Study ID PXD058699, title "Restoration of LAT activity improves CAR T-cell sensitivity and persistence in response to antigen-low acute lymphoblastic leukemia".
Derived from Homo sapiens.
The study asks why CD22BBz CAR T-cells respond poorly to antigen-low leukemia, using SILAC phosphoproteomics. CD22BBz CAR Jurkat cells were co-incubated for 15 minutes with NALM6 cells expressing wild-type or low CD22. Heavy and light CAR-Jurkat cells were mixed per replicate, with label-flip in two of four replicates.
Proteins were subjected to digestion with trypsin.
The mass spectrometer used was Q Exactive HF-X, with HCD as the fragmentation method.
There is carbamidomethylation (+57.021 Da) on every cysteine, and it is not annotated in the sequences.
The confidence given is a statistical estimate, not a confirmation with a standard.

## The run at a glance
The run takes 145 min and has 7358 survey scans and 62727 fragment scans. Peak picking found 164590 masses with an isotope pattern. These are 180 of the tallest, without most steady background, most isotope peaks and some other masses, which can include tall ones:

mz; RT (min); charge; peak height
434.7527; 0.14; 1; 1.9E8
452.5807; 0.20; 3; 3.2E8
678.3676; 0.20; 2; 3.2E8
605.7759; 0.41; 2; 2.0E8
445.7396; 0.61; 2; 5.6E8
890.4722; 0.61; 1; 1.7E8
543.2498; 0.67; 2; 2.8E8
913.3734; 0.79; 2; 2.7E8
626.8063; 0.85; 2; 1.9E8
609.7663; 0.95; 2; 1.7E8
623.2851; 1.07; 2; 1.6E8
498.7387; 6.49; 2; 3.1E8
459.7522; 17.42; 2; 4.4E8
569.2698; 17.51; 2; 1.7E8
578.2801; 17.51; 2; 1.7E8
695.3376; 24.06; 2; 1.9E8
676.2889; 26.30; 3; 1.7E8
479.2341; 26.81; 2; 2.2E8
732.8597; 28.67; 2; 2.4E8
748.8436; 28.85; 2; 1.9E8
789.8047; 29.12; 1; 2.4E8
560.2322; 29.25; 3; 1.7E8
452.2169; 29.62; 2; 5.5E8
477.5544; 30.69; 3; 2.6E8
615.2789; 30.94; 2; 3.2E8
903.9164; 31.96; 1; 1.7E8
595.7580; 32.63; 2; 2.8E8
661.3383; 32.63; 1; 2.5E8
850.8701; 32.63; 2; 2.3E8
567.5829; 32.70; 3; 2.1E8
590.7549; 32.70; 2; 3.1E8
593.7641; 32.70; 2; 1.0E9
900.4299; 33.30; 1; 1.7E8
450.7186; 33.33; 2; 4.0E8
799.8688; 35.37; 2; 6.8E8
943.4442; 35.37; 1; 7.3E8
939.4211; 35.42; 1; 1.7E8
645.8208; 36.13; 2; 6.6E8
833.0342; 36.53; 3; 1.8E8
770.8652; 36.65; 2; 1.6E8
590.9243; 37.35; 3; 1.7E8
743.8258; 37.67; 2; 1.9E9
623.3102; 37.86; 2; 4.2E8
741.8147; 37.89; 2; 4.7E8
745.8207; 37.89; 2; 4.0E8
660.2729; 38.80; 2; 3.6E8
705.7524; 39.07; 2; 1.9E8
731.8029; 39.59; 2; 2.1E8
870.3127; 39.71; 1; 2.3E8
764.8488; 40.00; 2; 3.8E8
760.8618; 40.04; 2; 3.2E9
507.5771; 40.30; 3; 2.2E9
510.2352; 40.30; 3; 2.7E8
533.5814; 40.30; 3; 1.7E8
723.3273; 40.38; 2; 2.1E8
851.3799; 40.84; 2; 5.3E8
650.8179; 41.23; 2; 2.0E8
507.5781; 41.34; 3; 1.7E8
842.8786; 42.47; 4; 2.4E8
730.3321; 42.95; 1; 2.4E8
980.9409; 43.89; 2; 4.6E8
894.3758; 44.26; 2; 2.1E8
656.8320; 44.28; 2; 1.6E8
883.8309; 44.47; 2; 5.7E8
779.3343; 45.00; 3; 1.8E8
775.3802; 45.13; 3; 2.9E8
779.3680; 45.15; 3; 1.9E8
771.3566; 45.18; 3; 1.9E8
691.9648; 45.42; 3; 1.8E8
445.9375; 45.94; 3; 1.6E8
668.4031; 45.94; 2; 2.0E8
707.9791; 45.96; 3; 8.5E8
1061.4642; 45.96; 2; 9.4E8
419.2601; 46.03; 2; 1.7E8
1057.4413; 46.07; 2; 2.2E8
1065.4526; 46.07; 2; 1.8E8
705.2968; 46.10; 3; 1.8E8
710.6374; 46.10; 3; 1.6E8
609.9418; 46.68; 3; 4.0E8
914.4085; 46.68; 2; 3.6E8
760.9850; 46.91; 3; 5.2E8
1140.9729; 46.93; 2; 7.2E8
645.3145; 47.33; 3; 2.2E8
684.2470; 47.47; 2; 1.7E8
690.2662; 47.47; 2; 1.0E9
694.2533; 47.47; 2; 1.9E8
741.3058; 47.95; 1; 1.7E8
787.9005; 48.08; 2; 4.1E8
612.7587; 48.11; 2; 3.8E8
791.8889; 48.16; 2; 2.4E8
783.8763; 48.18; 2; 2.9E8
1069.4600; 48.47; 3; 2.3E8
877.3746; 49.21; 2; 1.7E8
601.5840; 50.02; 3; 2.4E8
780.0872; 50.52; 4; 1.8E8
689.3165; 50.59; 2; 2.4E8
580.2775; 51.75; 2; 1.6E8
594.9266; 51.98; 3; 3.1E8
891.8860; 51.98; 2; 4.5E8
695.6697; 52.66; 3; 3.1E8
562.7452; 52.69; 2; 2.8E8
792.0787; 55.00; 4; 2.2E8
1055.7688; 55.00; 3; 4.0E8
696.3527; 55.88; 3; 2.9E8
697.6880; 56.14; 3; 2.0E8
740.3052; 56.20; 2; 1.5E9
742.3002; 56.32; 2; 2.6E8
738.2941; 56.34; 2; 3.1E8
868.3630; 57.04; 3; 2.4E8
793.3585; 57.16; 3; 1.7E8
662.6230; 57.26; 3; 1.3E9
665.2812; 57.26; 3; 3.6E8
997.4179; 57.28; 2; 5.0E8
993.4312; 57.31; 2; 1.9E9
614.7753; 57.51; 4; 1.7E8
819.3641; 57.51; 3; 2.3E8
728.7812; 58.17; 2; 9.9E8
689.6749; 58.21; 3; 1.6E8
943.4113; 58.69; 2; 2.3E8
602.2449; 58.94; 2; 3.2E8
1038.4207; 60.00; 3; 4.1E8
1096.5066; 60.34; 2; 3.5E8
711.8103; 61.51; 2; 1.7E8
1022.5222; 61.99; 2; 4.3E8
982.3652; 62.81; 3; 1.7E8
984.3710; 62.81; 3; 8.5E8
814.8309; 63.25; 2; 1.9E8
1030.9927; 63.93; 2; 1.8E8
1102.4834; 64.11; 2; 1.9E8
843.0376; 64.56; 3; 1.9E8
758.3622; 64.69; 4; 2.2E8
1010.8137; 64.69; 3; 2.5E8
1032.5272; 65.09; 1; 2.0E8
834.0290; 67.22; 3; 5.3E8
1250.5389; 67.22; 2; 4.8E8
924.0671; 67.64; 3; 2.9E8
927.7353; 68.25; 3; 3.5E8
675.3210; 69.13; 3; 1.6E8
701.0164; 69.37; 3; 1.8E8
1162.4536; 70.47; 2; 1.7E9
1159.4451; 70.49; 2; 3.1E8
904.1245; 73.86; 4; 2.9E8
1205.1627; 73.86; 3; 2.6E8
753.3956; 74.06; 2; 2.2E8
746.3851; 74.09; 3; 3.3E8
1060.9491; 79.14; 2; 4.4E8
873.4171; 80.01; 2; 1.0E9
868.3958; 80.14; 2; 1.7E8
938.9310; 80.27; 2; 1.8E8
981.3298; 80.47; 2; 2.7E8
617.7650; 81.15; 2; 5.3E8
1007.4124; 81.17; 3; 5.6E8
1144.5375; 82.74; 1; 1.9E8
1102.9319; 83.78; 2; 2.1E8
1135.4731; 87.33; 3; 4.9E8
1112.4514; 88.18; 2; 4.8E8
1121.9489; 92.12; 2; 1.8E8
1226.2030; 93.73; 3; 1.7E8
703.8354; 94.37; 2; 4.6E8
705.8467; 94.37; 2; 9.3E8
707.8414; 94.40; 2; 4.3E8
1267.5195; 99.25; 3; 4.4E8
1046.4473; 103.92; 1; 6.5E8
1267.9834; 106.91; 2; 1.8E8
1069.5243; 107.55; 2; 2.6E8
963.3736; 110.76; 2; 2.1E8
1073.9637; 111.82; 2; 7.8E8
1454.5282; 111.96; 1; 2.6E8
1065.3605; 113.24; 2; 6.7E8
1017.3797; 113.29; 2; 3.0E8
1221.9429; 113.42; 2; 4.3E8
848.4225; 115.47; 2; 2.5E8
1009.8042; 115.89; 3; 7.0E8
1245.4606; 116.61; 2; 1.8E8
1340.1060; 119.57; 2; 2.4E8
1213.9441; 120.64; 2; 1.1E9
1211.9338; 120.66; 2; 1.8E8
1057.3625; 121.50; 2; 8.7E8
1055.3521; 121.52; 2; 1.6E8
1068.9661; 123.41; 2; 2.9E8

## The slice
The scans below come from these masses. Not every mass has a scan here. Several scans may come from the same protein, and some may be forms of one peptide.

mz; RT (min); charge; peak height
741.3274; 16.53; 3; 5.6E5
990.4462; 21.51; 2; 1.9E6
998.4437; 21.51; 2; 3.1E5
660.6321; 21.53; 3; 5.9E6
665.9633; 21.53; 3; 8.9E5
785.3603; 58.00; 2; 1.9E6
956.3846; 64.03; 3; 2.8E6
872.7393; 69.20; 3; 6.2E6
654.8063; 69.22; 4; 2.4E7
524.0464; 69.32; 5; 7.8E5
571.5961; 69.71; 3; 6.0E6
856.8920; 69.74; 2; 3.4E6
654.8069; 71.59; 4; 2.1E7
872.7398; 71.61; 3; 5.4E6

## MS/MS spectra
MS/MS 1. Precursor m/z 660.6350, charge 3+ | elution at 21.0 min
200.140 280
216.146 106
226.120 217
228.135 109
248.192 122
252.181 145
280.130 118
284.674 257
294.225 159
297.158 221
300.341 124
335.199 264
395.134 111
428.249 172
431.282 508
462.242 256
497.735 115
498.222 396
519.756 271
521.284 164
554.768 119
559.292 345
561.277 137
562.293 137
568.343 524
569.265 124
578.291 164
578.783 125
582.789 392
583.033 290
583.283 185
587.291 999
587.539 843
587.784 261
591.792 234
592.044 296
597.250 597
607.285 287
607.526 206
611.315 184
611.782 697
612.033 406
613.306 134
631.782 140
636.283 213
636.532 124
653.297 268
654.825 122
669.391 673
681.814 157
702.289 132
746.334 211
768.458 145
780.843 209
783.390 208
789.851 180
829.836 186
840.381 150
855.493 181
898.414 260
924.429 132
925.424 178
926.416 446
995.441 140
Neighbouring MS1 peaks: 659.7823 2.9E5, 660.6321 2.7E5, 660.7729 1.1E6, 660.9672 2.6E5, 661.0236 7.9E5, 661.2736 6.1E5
Annotation: y7 783.390, y8 +D 898.414, b7 840.381, b5-H2O 597.250, b11-H3PO4 2+ 578.783, b12-H3PO4 2+ 636.283
Assignment: SR[Label:13C(6)]S[Phospho]PTPQNQDGDTMVEK[Label:2H(4)] (uncertain) or S[Phospho]R[Label:13C(6)]SPTPQNQDGDTMVEK[Label:2H(4)] (outside chance) or SR[Label:13C(6)]SPT[Phospho]PQNQDGDTMVEK[Label:2H(4)] (outside chance)
Protein: Protein Aster-B (GRAMD1B, Q3KR37), if the peptide is right

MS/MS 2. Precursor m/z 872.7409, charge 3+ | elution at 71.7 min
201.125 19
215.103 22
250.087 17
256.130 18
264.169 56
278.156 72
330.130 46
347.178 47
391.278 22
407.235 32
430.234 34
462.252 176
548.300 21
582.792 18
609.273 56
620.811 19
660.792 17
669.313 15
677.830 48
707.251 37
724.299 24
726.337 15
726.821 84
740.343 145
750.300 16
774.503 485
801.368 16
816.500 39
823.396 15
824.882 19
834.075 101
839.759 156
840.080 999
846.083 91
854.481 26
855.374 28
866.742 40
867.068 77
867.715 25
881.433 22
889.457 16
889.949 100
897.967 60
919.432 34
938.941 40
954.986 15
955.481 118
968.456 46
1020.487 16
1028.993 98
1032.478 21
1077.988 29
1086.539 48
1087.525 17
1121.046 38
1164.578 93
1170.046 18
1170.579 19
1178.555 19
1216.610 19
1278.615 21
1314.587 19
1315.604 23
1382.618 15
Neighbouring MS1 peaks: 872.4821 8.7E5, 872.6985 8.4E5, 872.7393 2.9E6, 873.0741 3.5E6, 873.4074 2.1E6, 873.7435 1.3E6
Annotation: y4 462.252, y6 +YD 740.343, y7 +D 855.374, y8 +L 968.456, y10 +PV 1164.578, y10 2+ 582.792, y11 +N 1278.615, y16 2+ 897.967, y17 2+ +D 955.481, y19 2+ +FD 1086.539, y20 2+ +S[Phospho] 1170.046, b2 +R[Label:13C(6)]D 278.156, b5 +S[Phospho]FD 707.251, b12 2+ 726.821, b14 2+ +PV 824.882, b15 2+ +L 881.433, b16 2+ +D 938.941, b17 2+ +Y 1020.487, b18 2+ +D 1077.988, y16-NH3 2+ 889.457, y20-H3PO4 2+ 1121.046, y21-H3PO4 2+ 1178.555, b3-H3PO4 347.178, b5-H3PO4 609.273, b6-H3PO4 724.299, b11-H3PO4 2+ 620.811, b11-H2O 2+ 660.792, b12-H3PO4 2+ 677.830, b16-H3PO4 2+ 889.949, b18-H3PO4 2+ 1028.993, prec-H3PO4 3+ 840.080, prec-H2O 3+ 866.742, prec-NH3 3+ 867.068, int(SL) 201.125
Assignment: R[Label:13C(6)]DS[Phospho]FDDR[Label:13C(6)]GPSLNPVLDYDHGSR[Label:13C(6)] (secure)
Protein: Matrin-3 (MATR3, P43243)

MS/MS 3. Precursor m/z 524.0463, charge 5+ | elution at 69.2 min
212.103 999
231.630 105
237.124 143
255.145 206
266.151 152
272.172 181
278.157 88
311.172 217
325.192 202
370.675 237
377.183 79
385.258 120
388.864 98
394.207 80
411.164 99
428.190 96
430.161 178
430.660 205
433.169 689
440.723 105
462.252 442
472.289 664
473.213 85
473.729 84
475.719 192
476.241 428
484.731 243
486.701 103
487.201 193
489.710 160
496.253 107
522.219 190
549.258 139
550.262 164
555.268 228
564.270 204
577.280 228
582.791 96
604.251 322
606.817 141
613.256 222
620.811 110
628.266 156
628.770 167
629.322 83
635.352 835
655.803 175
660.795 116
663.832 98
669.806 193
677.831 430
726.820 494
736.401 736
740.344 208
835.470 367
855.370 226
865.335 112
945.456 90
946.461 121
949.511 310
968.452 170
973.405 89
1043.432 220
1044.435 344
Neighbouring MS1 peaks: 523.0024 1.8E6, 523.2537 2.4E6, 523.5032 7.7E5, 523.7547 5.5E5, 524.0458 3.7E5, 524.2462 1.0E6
The same neutral mass as scan 2, in a different charge state, but 3 min earlier. Recurring here: that scan's b2, b12 2+, y4, y6, y7, y8 and y10 2+.
Annotation: y3 +GSR[Label:13C(6)] 325.192, y4 +H 462.252, y4 2+ 231.630, y5 +D 577.280, y6 +Y 740.344, y6 2+ 370.675, y7 +D 855.370, y7 2+ 428.190, y8 +L 968.452, y8 2+ 484.731, y10 2+ +PV 582.791, y10 3+ 388.864, b2 +R[Label:13C(6)]D 278.157, b10 2+ 613.256, b12 2+ +LN 726.820, b14 3+ +PV 550.262, b10-H3PO4 2+ 564.270, b10-H2O 2+ 604.251, b11-H3PO4 2+ 620.811, b11-H2O 2+ 660.795, b12-H3PO4 2+ 677.831, int(NPV) 311.172
Assignment: R[Label:13C(6)]DS[Phospho]FDDR[Label:13C(6)]GPSLNPVLDYDHGSR[Label:13C(6)] (favoured) or R[Label:13C(6)]DSFDDR[Label:13C(6)]GPS[Phospho]LNPVLDYDHGSR[Label:13C(6)] (outside chance)
Protein: Matrin-3 (MATR3, P43243)

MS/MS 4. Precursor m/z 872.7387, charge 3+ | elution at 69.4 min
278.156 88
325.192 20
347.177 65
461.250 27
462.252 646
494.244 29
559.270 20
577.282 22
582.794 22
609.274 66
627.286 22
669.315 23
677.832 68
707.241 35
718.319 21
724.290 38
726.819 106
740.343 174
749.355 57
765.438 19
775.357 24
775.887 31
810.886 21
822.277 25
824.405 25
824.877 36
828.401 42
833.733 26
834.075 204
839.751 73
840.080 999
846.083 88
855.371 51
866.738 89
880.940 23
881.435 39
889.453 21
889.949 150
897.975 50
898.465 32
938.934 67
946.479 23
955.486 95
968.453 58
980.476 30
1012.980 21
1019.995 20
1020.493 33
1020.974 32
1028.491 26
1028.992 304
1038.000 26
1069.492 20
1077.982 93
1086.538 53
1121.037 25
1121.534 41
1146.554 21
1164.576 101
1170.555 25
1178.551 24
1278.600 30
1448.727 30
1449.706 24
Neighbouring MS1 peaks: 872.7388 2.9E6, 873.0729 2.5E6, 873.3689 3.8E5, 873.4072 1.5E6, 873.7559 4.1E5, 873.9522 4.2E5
The same precursor as scan 2, but 2 min earlier. Shared peaks include scan 2's y7, y8, y10, y10 2+, y11, y16 2+, y17 2+ and y19 2+.
Annotation: y3 +GSR[Label:13C(6)] 325.192, y4 +H 462.252, y5 +D 577.282, y6 +Y 740.343, y7 +D 855.371, y8 +L 968.453, y10 +PV 1164.576, y10 2+ 582.794, y11 +N 1278.600, y16 2+ 897.975, y17 2+ +D 955.486, y18 2+ +D 1012.980, y19 2+ +F 1086.538, b2 +R[Label:13C(6)]D 278.156, b5 +S[Phospho]FD 707.241, b6 +D 822.277, b12 2+ 726.819, b13 2+ +P 775.357, b14 2+ +V 824.877, b15 2+ +L 881.435, b16 2+ +D 938.934, b18 2+ +YD 1077.982, y5-H2O 559.270, y10-H2O 1146.554, y16-NH3 2+ 889.453, y17-H2O 2+ 946.479, y20-H3PO4 2+ 1121.037, y21-H3PO4 2+ 1178.551, b3-H3PO4 347.177, b4-H3PO4 494.244, b5-H3PO4 609.274, b6-H3PO4 724.290, b12-H3PO4 2+ 677.832, b12-NH3 2+ 718.319, b14-H3PO4 2+ 775.887, b16-H3PO4 2+ 889.949, b18-H3PO4 2+ 1028.992, prec-H3PO4 3+ 840.080, prec-H2O 3+ 866.738, y20-H3PO4 2+ 13C 1121.534
Assignment: R[Label:13C(6)]DS[Phospho]FDDR[Label:13C(6)]GPSLNPVLDYDHGSR[Label:13C(6)] (secure)
Protein: Matrin-3 (MATR3, P43243)

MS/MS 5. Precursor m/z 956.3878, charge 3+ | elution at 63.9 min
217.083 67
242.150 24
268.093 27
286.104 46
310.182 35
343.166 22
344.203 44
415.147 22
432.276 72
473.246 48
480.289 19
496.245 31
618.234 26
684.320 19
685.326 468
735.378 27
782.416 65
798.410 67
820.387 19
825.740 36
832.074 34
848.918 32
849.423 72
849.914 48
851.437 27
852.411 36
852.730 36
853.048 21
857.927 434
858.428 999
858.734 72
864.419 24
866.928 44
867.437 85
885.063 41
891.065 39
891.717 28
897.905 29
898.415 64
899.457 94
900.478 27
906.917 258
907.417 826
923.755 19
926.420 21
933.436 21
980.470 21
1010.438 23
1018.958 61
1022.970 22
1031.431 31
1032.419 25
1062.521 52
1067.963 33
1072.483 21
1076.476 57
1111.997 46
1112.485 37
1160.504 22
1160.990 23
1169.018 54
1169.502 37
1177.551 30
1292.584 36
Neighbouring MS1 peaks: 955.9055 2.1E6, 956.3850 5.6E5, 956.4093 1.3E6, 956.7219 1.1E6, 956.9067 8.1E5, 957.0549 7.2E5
Annotation: y2 +YR[Label:13C(6)] 344.203, y3 +E 473.246, y5 +PD 685.326, y5 2+ 343.166, y6 +I 798.410, y7 +T 899.457, y8 +Y 1062.521, y9 +D 1177.551, y10 +D 1292.584, y19 2+ 1160.990, b2 +DT 217.083, b6 618.234, y15-H3PO4 2+ 926.420, y17-H3PO4 2+ 1018.958, y18-H3PO4 2+ 1076.476, y19-H3PO4 2+ 1111.997, y20-H3PO4 2+ 1169.018, b3-H2O 286.104, b4-H2O 415.147
Assignment: DTSENADGQS[Phospho]DENK[Label:2H(4)]DDYTIPDEYR[Label:13C(6)] (secure)
Protein: Matrin-3 (MATR3, P43243)

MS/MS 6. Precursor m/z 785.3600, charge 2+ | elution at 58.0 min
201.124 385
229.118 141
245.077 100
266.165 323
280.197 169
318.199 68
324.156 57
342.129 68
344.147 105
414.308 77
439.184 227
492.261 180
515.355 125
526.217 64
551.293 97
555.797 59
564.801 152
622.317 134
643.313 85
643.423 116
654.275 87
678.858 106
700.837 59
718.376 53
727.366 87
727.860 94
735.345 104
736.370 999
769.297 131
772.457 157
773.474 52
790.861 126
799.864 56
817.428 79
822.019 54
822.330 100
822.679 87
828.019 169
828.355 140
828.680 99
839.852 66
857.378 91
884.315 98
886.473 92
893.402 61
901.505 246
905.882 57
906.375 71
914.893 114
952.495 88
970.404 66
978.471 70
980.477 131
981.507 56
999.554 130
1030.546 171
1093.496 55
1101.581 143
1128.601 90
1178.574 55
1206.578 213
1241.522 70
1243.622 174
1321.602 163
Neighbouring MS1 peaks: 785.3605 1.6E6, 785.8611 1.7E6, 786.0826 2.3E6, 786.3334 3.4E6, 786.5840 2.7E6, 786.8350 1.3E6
Annotation: y2 +DK[Label:2H(4)] 266.165, y4 +PE 492.261, b2 +DL 229.118, b3 +D 344.147, y7-H3PO4 886.473, y8-H3PO4 999.554, y9-H3PO4 1128.601, y9-H3PO4 2+ 564.801, y10-H3PO4 1243.622, y10-H3PO4 2+ 622.317, y11-H3PO4 2+ 678.858, b7-H3PO4 817.428, b8-H3PO4 980.477, b10-H3PO4 1206.578, b11-H3PO4 1321.602, a2 201.124, prec-H3PO4 2+ 736.370, int(DE) 245.077, int(PED) 342.129
Assignment: DLDELS[Phospho]R[Label:13C(6)]YPEDK[Label:2H(4)] (secure)
Protein: Matrin-3 (MATR3, P43243)

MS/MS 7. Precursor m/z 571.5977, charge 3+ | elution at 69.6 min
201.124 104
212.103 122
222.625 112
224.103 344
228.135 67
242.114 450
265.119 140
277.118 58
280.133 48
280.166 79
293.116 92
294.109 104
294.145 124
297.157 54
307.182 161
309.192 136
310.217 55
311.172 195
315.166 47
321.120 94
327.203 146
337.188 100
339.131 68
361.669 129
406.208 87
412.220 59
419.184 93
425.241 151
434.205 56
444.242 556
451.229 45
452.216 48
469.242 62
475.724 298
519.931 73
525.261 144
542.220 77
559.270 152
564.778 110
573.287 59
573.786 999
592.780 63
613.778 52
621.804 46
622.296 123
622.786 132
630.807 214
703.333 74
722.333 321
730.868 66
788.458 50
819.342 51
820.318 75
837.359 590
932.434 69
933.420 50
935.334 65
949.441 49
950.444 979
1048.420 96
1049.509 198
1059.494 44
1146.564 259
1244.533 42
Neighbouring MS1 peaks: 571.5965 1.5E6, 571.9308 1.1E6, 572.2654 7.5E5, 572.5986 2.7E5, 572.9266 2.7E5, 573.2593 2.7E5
Annotation: y4 542.220, y6 +YD 820.318, y7 +D 935.334, y8 +L 1048.420, y10 +PV 1244.533, y10 2+ 622.786, b3 +GPS 242.114, b5 +LN 469.242, y3-H3PO4 307.182, y4-H3PO4 444.242, y4-H3PO4 2+ 222.625, y5-H3PO4 559.270, y5-H3PO4 2+ 280.133, y6-H3PO4 722.333, y6-H3PO4 2+ 361.669, y7-H3PO4 837.359, y7-H3PO4 2+ 419.184, y8-H3PO4 950.444, y8-H3PO4 2+ 475.724, y9-H3PO4 1049.509, y9-H3PO4 2+ 525.261, y10-H3PO4 1146.564, y10-H3PO4 2+ 573.786, y10-H2O 2+ 613.778, y11-H3PO4 2+ 630.807, y13-H3PO4 2+ 730.868, b3-H2O 224.103, b4-H2O 337.188, b5-H2O 451.229, b5-NH3 452.216, int(SL) 201.124, int(NP) 212.103, int(LN) 228.135, int(SLN-H2O) 297.157, int(NPV) 311.172, int(SLN) 315.166, int(PSLN) 412.220, int(PVLD) 425.241, int(PVLDYD) 703.333
Assignment: GPSLNPVLDYDHGS[Phospho]R[Label:13C(6)] (secure)
Protein: Matrin-3 (MATR3, P43243)

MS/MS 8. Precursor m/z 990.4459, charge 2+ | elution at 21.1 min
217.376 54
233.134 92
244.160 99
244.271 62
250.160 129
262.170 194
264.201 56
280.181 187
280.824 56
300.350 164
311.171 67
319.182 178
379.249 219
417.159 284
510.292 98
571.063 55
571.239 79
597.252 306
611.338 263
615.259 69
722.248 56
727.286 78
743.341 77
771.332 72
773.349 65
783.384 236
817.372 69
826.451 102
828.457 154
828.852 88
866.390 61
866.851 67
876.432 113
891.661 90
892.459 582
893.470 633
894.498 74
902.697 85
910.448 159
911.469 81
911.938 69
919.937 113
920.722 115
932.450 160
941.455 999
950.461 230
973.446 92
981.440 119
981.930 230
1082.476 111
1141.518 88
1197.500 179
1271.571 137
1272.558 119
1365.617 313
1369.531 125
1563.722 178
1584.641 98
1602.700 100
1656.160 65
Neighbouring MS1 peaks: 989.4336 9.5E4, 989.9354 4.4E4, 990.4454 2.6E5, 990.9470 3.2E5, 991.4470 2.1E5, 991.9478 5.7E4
Annotation: y2 +EK[Label:2H(4)] 280.181, y3 +V 379.249, y4 +M 510.292, y5 +T 611.338, y7 +GD 783.384, y12 1365.617, y14 +PT 1563.722, b2 +SR[Label:13C(6)] 250.160, b3 +S[Phospho] 417.159, b5 +PT 615.259, b9 1082.476, b10 +D 1197.500, y2-H2O 262.170, b2-NH3 233.134, b3-H3PO4 319.182, b5-H2O 597.252, b12-H3PO4 1271.571, b13-NH3 2+ 727.286, b16-H3PO4 2+ 866.390, prec-H3PO4 2+ 941.455, prec-H2O 2+ 981.440, prec-NH3 2+ 981.930
Assignment: SR[Label:13C(6)]S[Phospho]PTPQNQDGDTMVEK[Label:2H(4)] (secure)
Protein: Protein Aster-B (GRAMD1B, Q3KR37)

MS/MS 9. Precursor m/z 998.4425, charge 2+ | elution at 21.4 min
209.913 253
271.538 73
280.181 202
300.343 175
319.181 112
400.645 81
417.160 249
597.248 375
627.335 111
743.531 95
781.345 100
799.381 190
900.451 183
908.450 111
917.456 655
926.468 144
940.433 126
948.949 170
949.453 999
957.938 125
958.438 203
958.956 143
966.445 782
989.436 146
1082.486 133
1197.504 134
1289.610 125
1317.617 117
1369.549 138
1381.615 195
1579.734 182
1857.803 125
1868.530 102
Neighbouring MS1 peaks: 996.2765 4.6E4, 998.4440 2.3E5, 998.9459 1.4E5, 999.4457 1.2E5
Compared with scan 8, this peptide measures about 15.99 Da heavier. Recurring here: scan 8's b3, b9, b10 and y2. Shifted by that mass: that scan's y5 to 627.335, y7 to 799.381, y12 to 1381.615, y14 to 1579.734.
Annotation: y2 +EK[Label:2H(4)] 280.181, y5 +TM[Oxidation]V 627.335, y7 +GD 799.381, y12 1381.615, y14 +PT 1579.734, b3 +SR[Label:13C(6)]S[Phospho] 417.160, b9 1082.486, b10 +D 1197.504, b12 +GD 1369.549, b3-H3PO4 319.181, b5-H2O 597.248, prec-H3PO4 2+ 949.453, prec-CH4SO 2+ 966.445, prec-H2O 2+ 989.436
Assignment: SR[Label:13C(6)]S[Phospho]PTPQNQDGDTM[Oxidation]VEK[Label:2H(4)] (favoured)
Protein: Protein Aster-B (GRAMD1B, Q3KR37), if the peptide is right

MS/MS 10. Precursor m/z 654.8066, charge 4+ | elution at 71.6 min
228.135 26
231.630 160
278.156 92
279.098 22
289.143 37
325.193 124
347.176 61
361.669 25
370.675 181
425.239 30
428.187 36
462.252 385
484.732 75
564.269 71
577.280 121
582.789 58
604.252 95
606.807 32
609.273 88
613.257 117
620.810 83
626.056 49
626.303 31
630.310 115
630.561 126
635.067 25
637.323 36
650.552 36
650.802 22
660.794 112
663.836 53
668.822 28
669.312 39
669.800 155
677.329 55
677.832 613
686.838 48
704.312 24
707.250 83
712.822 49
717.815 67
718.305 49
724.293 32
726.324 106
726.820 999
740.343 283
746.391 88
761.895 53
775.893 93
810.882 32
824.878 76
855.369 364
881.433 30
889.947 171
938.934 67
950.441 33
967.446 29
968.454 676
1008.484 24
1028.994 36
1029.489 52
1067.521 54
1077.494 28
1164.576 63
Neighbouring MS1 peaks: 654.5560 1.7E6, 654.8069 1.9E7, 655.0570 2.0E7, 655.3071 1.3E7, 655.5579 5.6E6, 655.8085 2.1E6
The same neutral mass as scan 4, in a different charge state, but 2 min later. Recurring here: scan 4's y3, y4, y5, y6, y7, y8, y10 and y10 2+.
Annotation: y3 +GSR[Label:13C(6)] 325.193, y4 +H 462.252, y4 2+ 231.630, y5 +D 577.280, y5 2+ 289.143, y6 +Y 740.343, y6 2+ 370.675, y7 +D 855.369, y7 2+ 428.187, y8 +L 968.454, y8 2+ 484.732, y9 +V 1067.521, y10 +P 1164.576, y10 2+ 582.789, y17 3+ 637.323, b2 +R[Label:13C(6)]D 278.156, b5 +S[Phospho]FD 707.250, b10 2+ 613.257, b11 2+ +L 669.800, b12 2+ +N 726.820, b14 2+ +PV 824.878, b16 2+ +LD 938.934, y6-H2O 2+ 361.669, y8-H2O 950.441, b3-H3PO4 347.176, b5-H3PO4 609.273, b10-H3PO4 2+ 564.269, b10-H2O 2+ 604.252, b11-H3PO4 2+ 620.810, b11-H2O 2+ 660.794, b12-H3PO4 2+ 677.832, b12-H2O 2+ 717.815, b12-NH3 2+ 718.305, b14-H3PO4 2+ 775.893, b16-H3PO4 2+ 889.947, b18-H3PO4 2+ 1028.994, prec-H3PO4 4+ 630.310, prec-NH3 4+ 650.552, int(LN) 228.135, int(DY) 279.098, int(PVLD) 425.239, prec-H3PO4 4+ 13C 630.561, prec-NH3 4+ 13C 650.802, b18-H3PO4 2+ 13C 1029.489
Assignment: R[Label:13C(6)]DS[Phospho]FDDR[Label:13C(6)]GPSLNPVLDYDHGSR[Label:13C(6)] (secure)
Protein: Matrin-3 (MATR3, P43243)

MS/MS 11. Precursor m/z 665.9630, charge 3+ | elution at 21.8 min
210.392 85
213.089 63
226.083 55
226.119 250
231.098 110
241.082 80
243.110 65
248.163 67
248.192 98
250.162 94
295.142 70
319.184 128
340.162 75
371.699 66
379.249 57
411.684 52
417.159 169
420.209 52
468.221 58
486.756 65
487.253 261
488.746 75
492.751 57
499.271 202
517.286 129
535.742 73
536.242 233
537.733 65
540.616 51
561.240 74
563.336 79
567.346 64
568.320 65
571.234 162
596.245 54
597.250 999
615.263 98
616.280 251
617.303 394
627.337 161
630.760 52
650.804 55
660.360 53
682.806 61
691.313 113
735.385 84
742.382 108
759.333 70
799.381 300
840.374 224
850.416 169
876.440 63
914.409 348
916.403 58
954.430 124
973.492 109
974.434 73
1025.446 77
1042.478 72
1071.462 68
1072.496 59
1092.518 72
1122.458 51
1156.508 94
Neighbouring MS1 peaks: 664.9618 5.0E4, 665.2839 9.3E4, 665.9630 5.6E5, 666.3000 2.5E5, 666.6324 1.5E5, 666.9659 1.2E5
Against scan 8, this peptide measures about 15.99 Da heavier. The peaks in common include scan 8's b2, b3, b5 and y3. Shifted by that mass: that scan's y5 to 627.337, y7 to 799.381.
Annotation: y3 +VEK[Label:2H(4)] 379.249, y5 +TM[Oxidation] 627.337, y7 +GD 799.381, y8 +D 914.409, y9 +Q 1042.478, y10 +N 1156.508, y12 2+ +PQ 691.313, b2 +SR[Label:13C(6)] 250.162, b3 +S[Phospho] 417.159, b5 +PT 615.263, b7 +PQ 840.374, b8 +N 954.430, y5-CH4SO 563.336, y7-CH4SO 735.385, y8-CH4SO 850.416, y9-NH3 1025.446, y10-CH4SO 1092.518, y12-NH3 2+ 682.806, b3-H3PO4 319.184, b5-H3PO4 517.286, b5-H2O 597.250, b7-H3PO4 742.382, b7-H3PO4 2+ 371.699, b7-H2O 2+ 411.684, b9-H3PO4 2+ 492.751, int(PQ) 226.119, int(QN) 243.110, int(PQN) 340.162, int(PQNQ) 468.221
Assignment: SR[Label:13C(6)]S[Phospho]PTPQNQDGDTM[Oxidation]VEK[Label:2H(4)] (probable)
Protein: Protein Aster-B (GRAMD1B, Q3KR37)

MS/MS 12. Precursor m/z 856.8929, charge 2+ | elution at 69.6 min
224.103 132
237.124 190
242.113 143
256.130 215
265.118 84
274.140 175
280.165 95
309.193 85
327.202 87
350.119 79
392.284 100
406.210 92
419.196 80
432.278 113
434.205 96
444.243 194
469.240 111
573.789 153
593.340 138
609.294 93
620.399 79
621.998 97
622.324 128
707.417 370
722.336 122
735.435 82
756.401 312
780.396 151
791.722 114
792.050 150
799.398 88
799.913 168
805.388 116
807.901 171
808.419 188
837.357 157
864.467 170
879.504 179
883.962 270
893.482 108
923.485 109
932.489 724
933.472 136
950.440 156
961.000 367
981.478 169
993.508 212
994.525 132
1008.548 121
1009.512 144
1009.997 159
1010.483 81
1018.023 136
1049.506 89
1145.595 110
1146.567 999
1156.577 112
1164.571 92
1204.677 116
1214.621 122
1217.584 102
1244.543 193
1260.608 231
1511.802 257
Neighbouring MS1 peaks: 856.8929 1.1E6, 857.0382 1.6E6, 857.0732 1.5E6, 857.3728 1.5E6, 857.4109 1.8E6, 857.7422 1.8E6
The same neutral mass as scan 7, in a different charge state and at about the same time. The peaks in common include that scan's b3, b5 and y10.
Annotation: y10 1244.543, b3 +GPS 242.113, b5 +LN 469.240, b9 893.482, y4-H3PO4 444.243, y6-H3PO4 722.336, y7-H3PO4 837.357, y8-H3PO4 950.440, y9-H3PO4 1049.506, y10-H3PO4 1146.567, y10-H3PO4 2+ 573.789, y11-H3PO4 1260.608, b3-H2O 224.103, prec-H3PO4 2+ 807.901
Assignment: GPSLNPVLDYDHGS[Phospho]R[Label:13C(6)] (secure)
Protein: Matrin-3 (MATR3, P43243)

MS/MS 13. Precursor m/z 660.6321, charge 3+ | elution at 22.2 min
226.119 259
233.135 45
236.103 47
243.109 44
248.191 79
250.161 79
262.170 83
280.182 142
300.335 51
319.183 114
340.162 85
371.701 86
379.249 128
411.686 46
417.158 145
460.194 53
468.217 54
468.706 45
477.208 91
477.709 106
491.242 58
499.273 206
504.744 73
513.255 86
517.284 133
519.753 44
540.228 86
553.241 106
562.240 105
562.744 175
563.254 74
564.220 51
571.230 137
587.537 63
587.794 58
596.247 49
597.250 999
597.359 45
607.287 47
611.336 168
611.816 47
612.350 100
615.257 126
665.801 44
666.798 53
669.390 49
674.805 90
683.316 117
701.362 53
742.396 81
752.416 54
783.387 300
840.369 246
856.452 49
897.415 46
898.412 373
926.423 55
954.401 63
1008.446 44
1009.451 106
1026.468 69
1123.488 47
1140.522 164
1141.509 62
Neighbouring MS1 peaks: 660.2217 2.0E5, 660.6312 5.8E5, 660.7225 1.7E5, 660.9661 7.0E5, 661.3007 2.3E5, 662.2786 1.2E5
Same neutral mass as scan 8, in a different charge state. The peaks in common include scan 8's b2, b3, b5, y2, y3, y5 and y7.
Annotation: y2 +EK[Label:2H(4)] 280.182, y3 +V 379.249, y5 +TM 611.336, y7 +GD 783.387, y8 +D 898.412, y9 +Q 1026.468, y10 +N 1140.522, y12 2+ +PQ 683.316, b2 +SR[Label:13C(6)] 250.161, b3 +S[Phospho] 417.158, b5 +PT 615.257, b7 +PQ 840.369, b8 +N 954.401, b8 2+ 477.709, y2-H2O 262.170, y9-NH3 1009.451, y10-NH3 1123.488, y10-NH3 2+ 562.240, y12-NH3 2+ 674.805, b2-NH3 233.135, b3-H3PO4 319.183, b5-H3PO4 517.284, b5-H2O 597.250, b7-H3PO4 742.396, b7-H3PO4 2+ 371.701, b7-H2O 2+ 411.686, b8-H2O 2+ 468.706, a8 926.423, int(PQ) 226.119, int(QN) 243.109, int(PQN) 340.162, int(PQNQ) 468.217
Assignment: SR[Label:13C(6)]S[Phospho]PTPQNQDGDTMVEK[Label:2H(4)] (secure)
Protein: Protein Aster-B (GRAMD1B, Q3KR37)

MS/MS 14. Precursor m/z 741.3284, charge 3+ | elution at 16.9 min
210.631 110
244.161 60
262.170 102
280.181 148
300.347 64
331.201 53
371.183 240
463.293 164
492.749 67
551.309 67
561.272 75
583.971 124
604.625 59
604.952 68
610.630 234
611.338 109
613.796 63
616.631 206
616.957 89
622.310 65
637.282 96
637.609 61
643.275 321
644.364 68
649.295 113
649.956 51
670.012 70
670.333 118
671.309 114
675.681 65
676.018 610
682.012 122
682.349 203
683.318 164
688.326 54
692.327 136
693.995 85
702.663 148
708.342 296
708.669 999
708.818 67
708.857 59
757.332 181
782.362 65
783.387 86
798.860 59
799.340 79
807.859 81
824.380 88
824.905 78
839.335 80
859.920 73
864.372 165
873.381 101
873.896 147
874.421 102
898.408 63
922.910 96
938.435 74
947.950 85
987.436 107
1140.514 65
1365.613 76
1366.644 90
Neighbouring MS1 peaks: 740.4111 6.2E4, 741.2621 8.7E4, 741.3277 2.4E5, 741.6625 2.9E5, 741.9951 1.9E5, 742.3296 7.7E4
Relative to scan 8, this peptide measures about 242.09 Da heavier. Recurring here: scan 8's y2, y5, y7 and y12.
Annotation: y2 +EK[Label:2H(4)] 280.181, y5 +TMV 611.338, y7 +GD 783.387, y8 +D 898.408, y10 +NQ 1140.514, y12 +PQ 1365.613, y12 2+ 683.318, y14 2+ +PT 782.362, y2-H2O 262.170, b4-H3PO4 561.272, b6-H2O 839.335, b8-H3PO4 2+ 492.749, b10-H3PO4 2+ 613.796, b11-H3PO4 2+ 671.309, b13-H3PO4 2+ 757.332, b14-H3PO4 2+ 807.859, b15-H3PO4 2+ 873.381, b16-H3PO4 2+ 922.910, b17-H3PO4 2+ 987.436, prec-H3PO4 3+ 708.669
Assignment: R[Label:13C(6)]S[Phospho]R[Label:13C(6)]S[Phospho]PTPQNQDGDTMVEK[Label:2H(4)] (probable) or R[Label:13C(6)]SR[Label:13C(6)]S[Phospho]PT[Phospho]PQNQDGDTMVEK[Label:2H(4)] (outside chance)
Protein: Protein Aster-B (GRAMD1B, Q3KR37)

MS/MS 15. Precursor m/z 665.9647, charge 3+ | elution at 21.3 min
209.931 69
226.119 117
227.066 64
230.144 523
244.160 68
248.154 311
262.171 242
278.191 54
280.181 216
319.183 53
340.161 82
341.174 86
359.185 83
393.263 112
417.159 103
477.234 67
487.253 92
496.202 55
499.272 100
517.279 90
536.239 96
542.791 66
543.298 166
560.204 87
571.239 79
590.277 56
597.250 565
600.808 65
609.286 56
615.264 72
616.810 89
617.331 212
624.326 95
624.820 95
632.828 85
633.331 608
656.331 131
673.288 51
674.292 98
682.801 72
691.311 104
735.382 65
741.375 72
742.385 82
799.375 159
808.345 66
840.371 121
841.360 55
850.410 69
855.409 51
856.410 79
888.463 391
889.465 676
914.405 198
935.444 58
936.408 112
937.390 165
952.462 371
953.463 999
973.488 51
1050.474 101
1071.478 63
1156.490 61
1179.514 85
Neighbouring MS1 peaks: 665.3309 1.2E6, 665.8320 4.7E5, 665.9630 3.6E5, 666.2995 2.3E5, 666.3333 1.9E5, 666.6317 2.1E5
The same precursor as scan 11 and at about the same time. The peaks in common include scan 11's b3, b5, b7, y7, y8, y10 and y12 2+.
Annotation: y2 +EK[Label:2H(4)] 280.181, y7 799.375, y8 +D 914.405, y10 +NQ 1156.490, y12 2+ +PQ 691.311, b3 +SR[Label:13C(6)]S[Phospho] 417.159, b5 +PT 615.264, b7 +PQ 840.371, y2-H2O 262.171, y7-CH4SO 735.382, y8-CH4SO 850.410, y12-NH3 2+ 682.801, b3-H3PO4 319.183, b4-H2O 496.202, b5-H3PO4 517.279, b5-H2O 597.250, b7-H3PO4 742.385, b8-H2O 936.408, b8-NH3 937.390, int(PQN) 340.161
Assignment: SR[Label:13C(6)]S[Phospho]PTPQNQDGDTM[Oxidation]VEK[Label:2H(4)] (favoured) or S[Phospho]R[Label:13C(6)]SPTPQNQDGDTM[Oxidation]VEK[Label:2H(4)] (outside chance)
Protein: Protein Aster-B (GRAMD1B, Q3KR37)

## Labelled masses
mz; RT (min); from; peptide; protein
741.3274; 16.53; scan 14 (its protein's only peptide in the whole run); R[Label:13C(6)]S[Phospho]R[Label:13C(6)]S[Phospho]PTPQNQDGDTMVEK[Label:2H(4)] (site uncertain); GRAMD1B (rests on one peptide)
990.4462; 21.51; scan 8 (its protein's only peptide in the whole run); SR[Label:13C(6)]S[Phospho]PTPQNQDGDTMVEK[Label:2H(4)]; GRAMD1B (rests on one peptide)
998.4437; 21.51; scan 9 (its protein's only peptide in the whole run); SR[Label:13C(6)]S[Phospho]PTPQNQDGDTM[Oxidation]VEK[Label:2H(4)] (uncertain); GRAMD1B, if the peptide is right (rests on one peptide)
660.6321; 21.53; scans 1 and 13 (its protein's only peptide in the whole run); SR[Label:13C(6)]S[Phospho]PTPQNQDGDTMVEK[Label:2H(4)]; GRAMD1B (rests on one peptide)
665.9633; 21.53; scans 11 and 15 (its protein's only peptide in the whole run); SR[Label:13C(6)]S[Phospho]PTPQNQDGDTM[Oxidation]VEK[Label:2H(4)]; GRAMD1B (rests on one peptide)
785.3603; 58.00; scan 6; DLDELS[Phospho]R[Label:13C(6)]YPEDK[Label:2H(4)]; MATR3
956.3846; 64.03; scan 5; DTSENADGQS[Phospho]DENK[Label:2H(4)]DDYTIPDEYR[Label:13C(6)]; MATR3
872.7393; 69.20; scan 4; R[Label:13C(6)]DS[Phospho]FDDR[Label:13C(6)]GPSLNPVLDYDHGSR[Label:13C(6)]; MATR3
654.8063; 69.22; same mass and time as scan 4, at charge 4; R[Label:13C(6)]DS[Phospho]FDDR[Label:13C(6)]GPSLNPVLDYDHGSR[Label:13C(6)]; MATR3
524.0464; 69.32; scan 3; R[Label:13C(6)]DS[Phospho]FDDR[Label:13C(6)]GPSLNPVLDYDHGSR[Label:13C(6)] (site uncertain); MATR3
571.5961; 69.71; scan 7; GPSLNPVLDYDHGS[Phospho]R[Label:13C(6)]; MATR3
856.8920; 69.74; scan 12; GPSLNPVLDYDHGS[Phospho]R[Label:13C(6)]; MATR3
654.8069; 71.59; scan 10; R[Label:13C(6)]DS[Phospho]FDDR[Label:13C(6)]GPSLNPVLDYDHGSR[Label:13C(6)]; MATR3
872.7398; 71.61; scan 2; R[Label:13C(6)]DS[Phospho]FDDR[Label:13C(6)]GPSLNPVLDYDHGSR[Label:13C(6)]; MATR3

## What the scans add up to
- Scans 2, 3, 4, 5, 6, 7, 10 and 12: 4 peptides of Matrin-3 (MATR3, P43243). These scans cover residues 121-132, 186-207 and 757-780 of its 847 residues.
- Scans 8, 11, 13, 14 and 15: 2 peptides of Protein Aster-B (GRAMD1B, Q3KR37). These scans cover residues 27-44 of its 738 residues. Scans 1 and 9 may belong here too.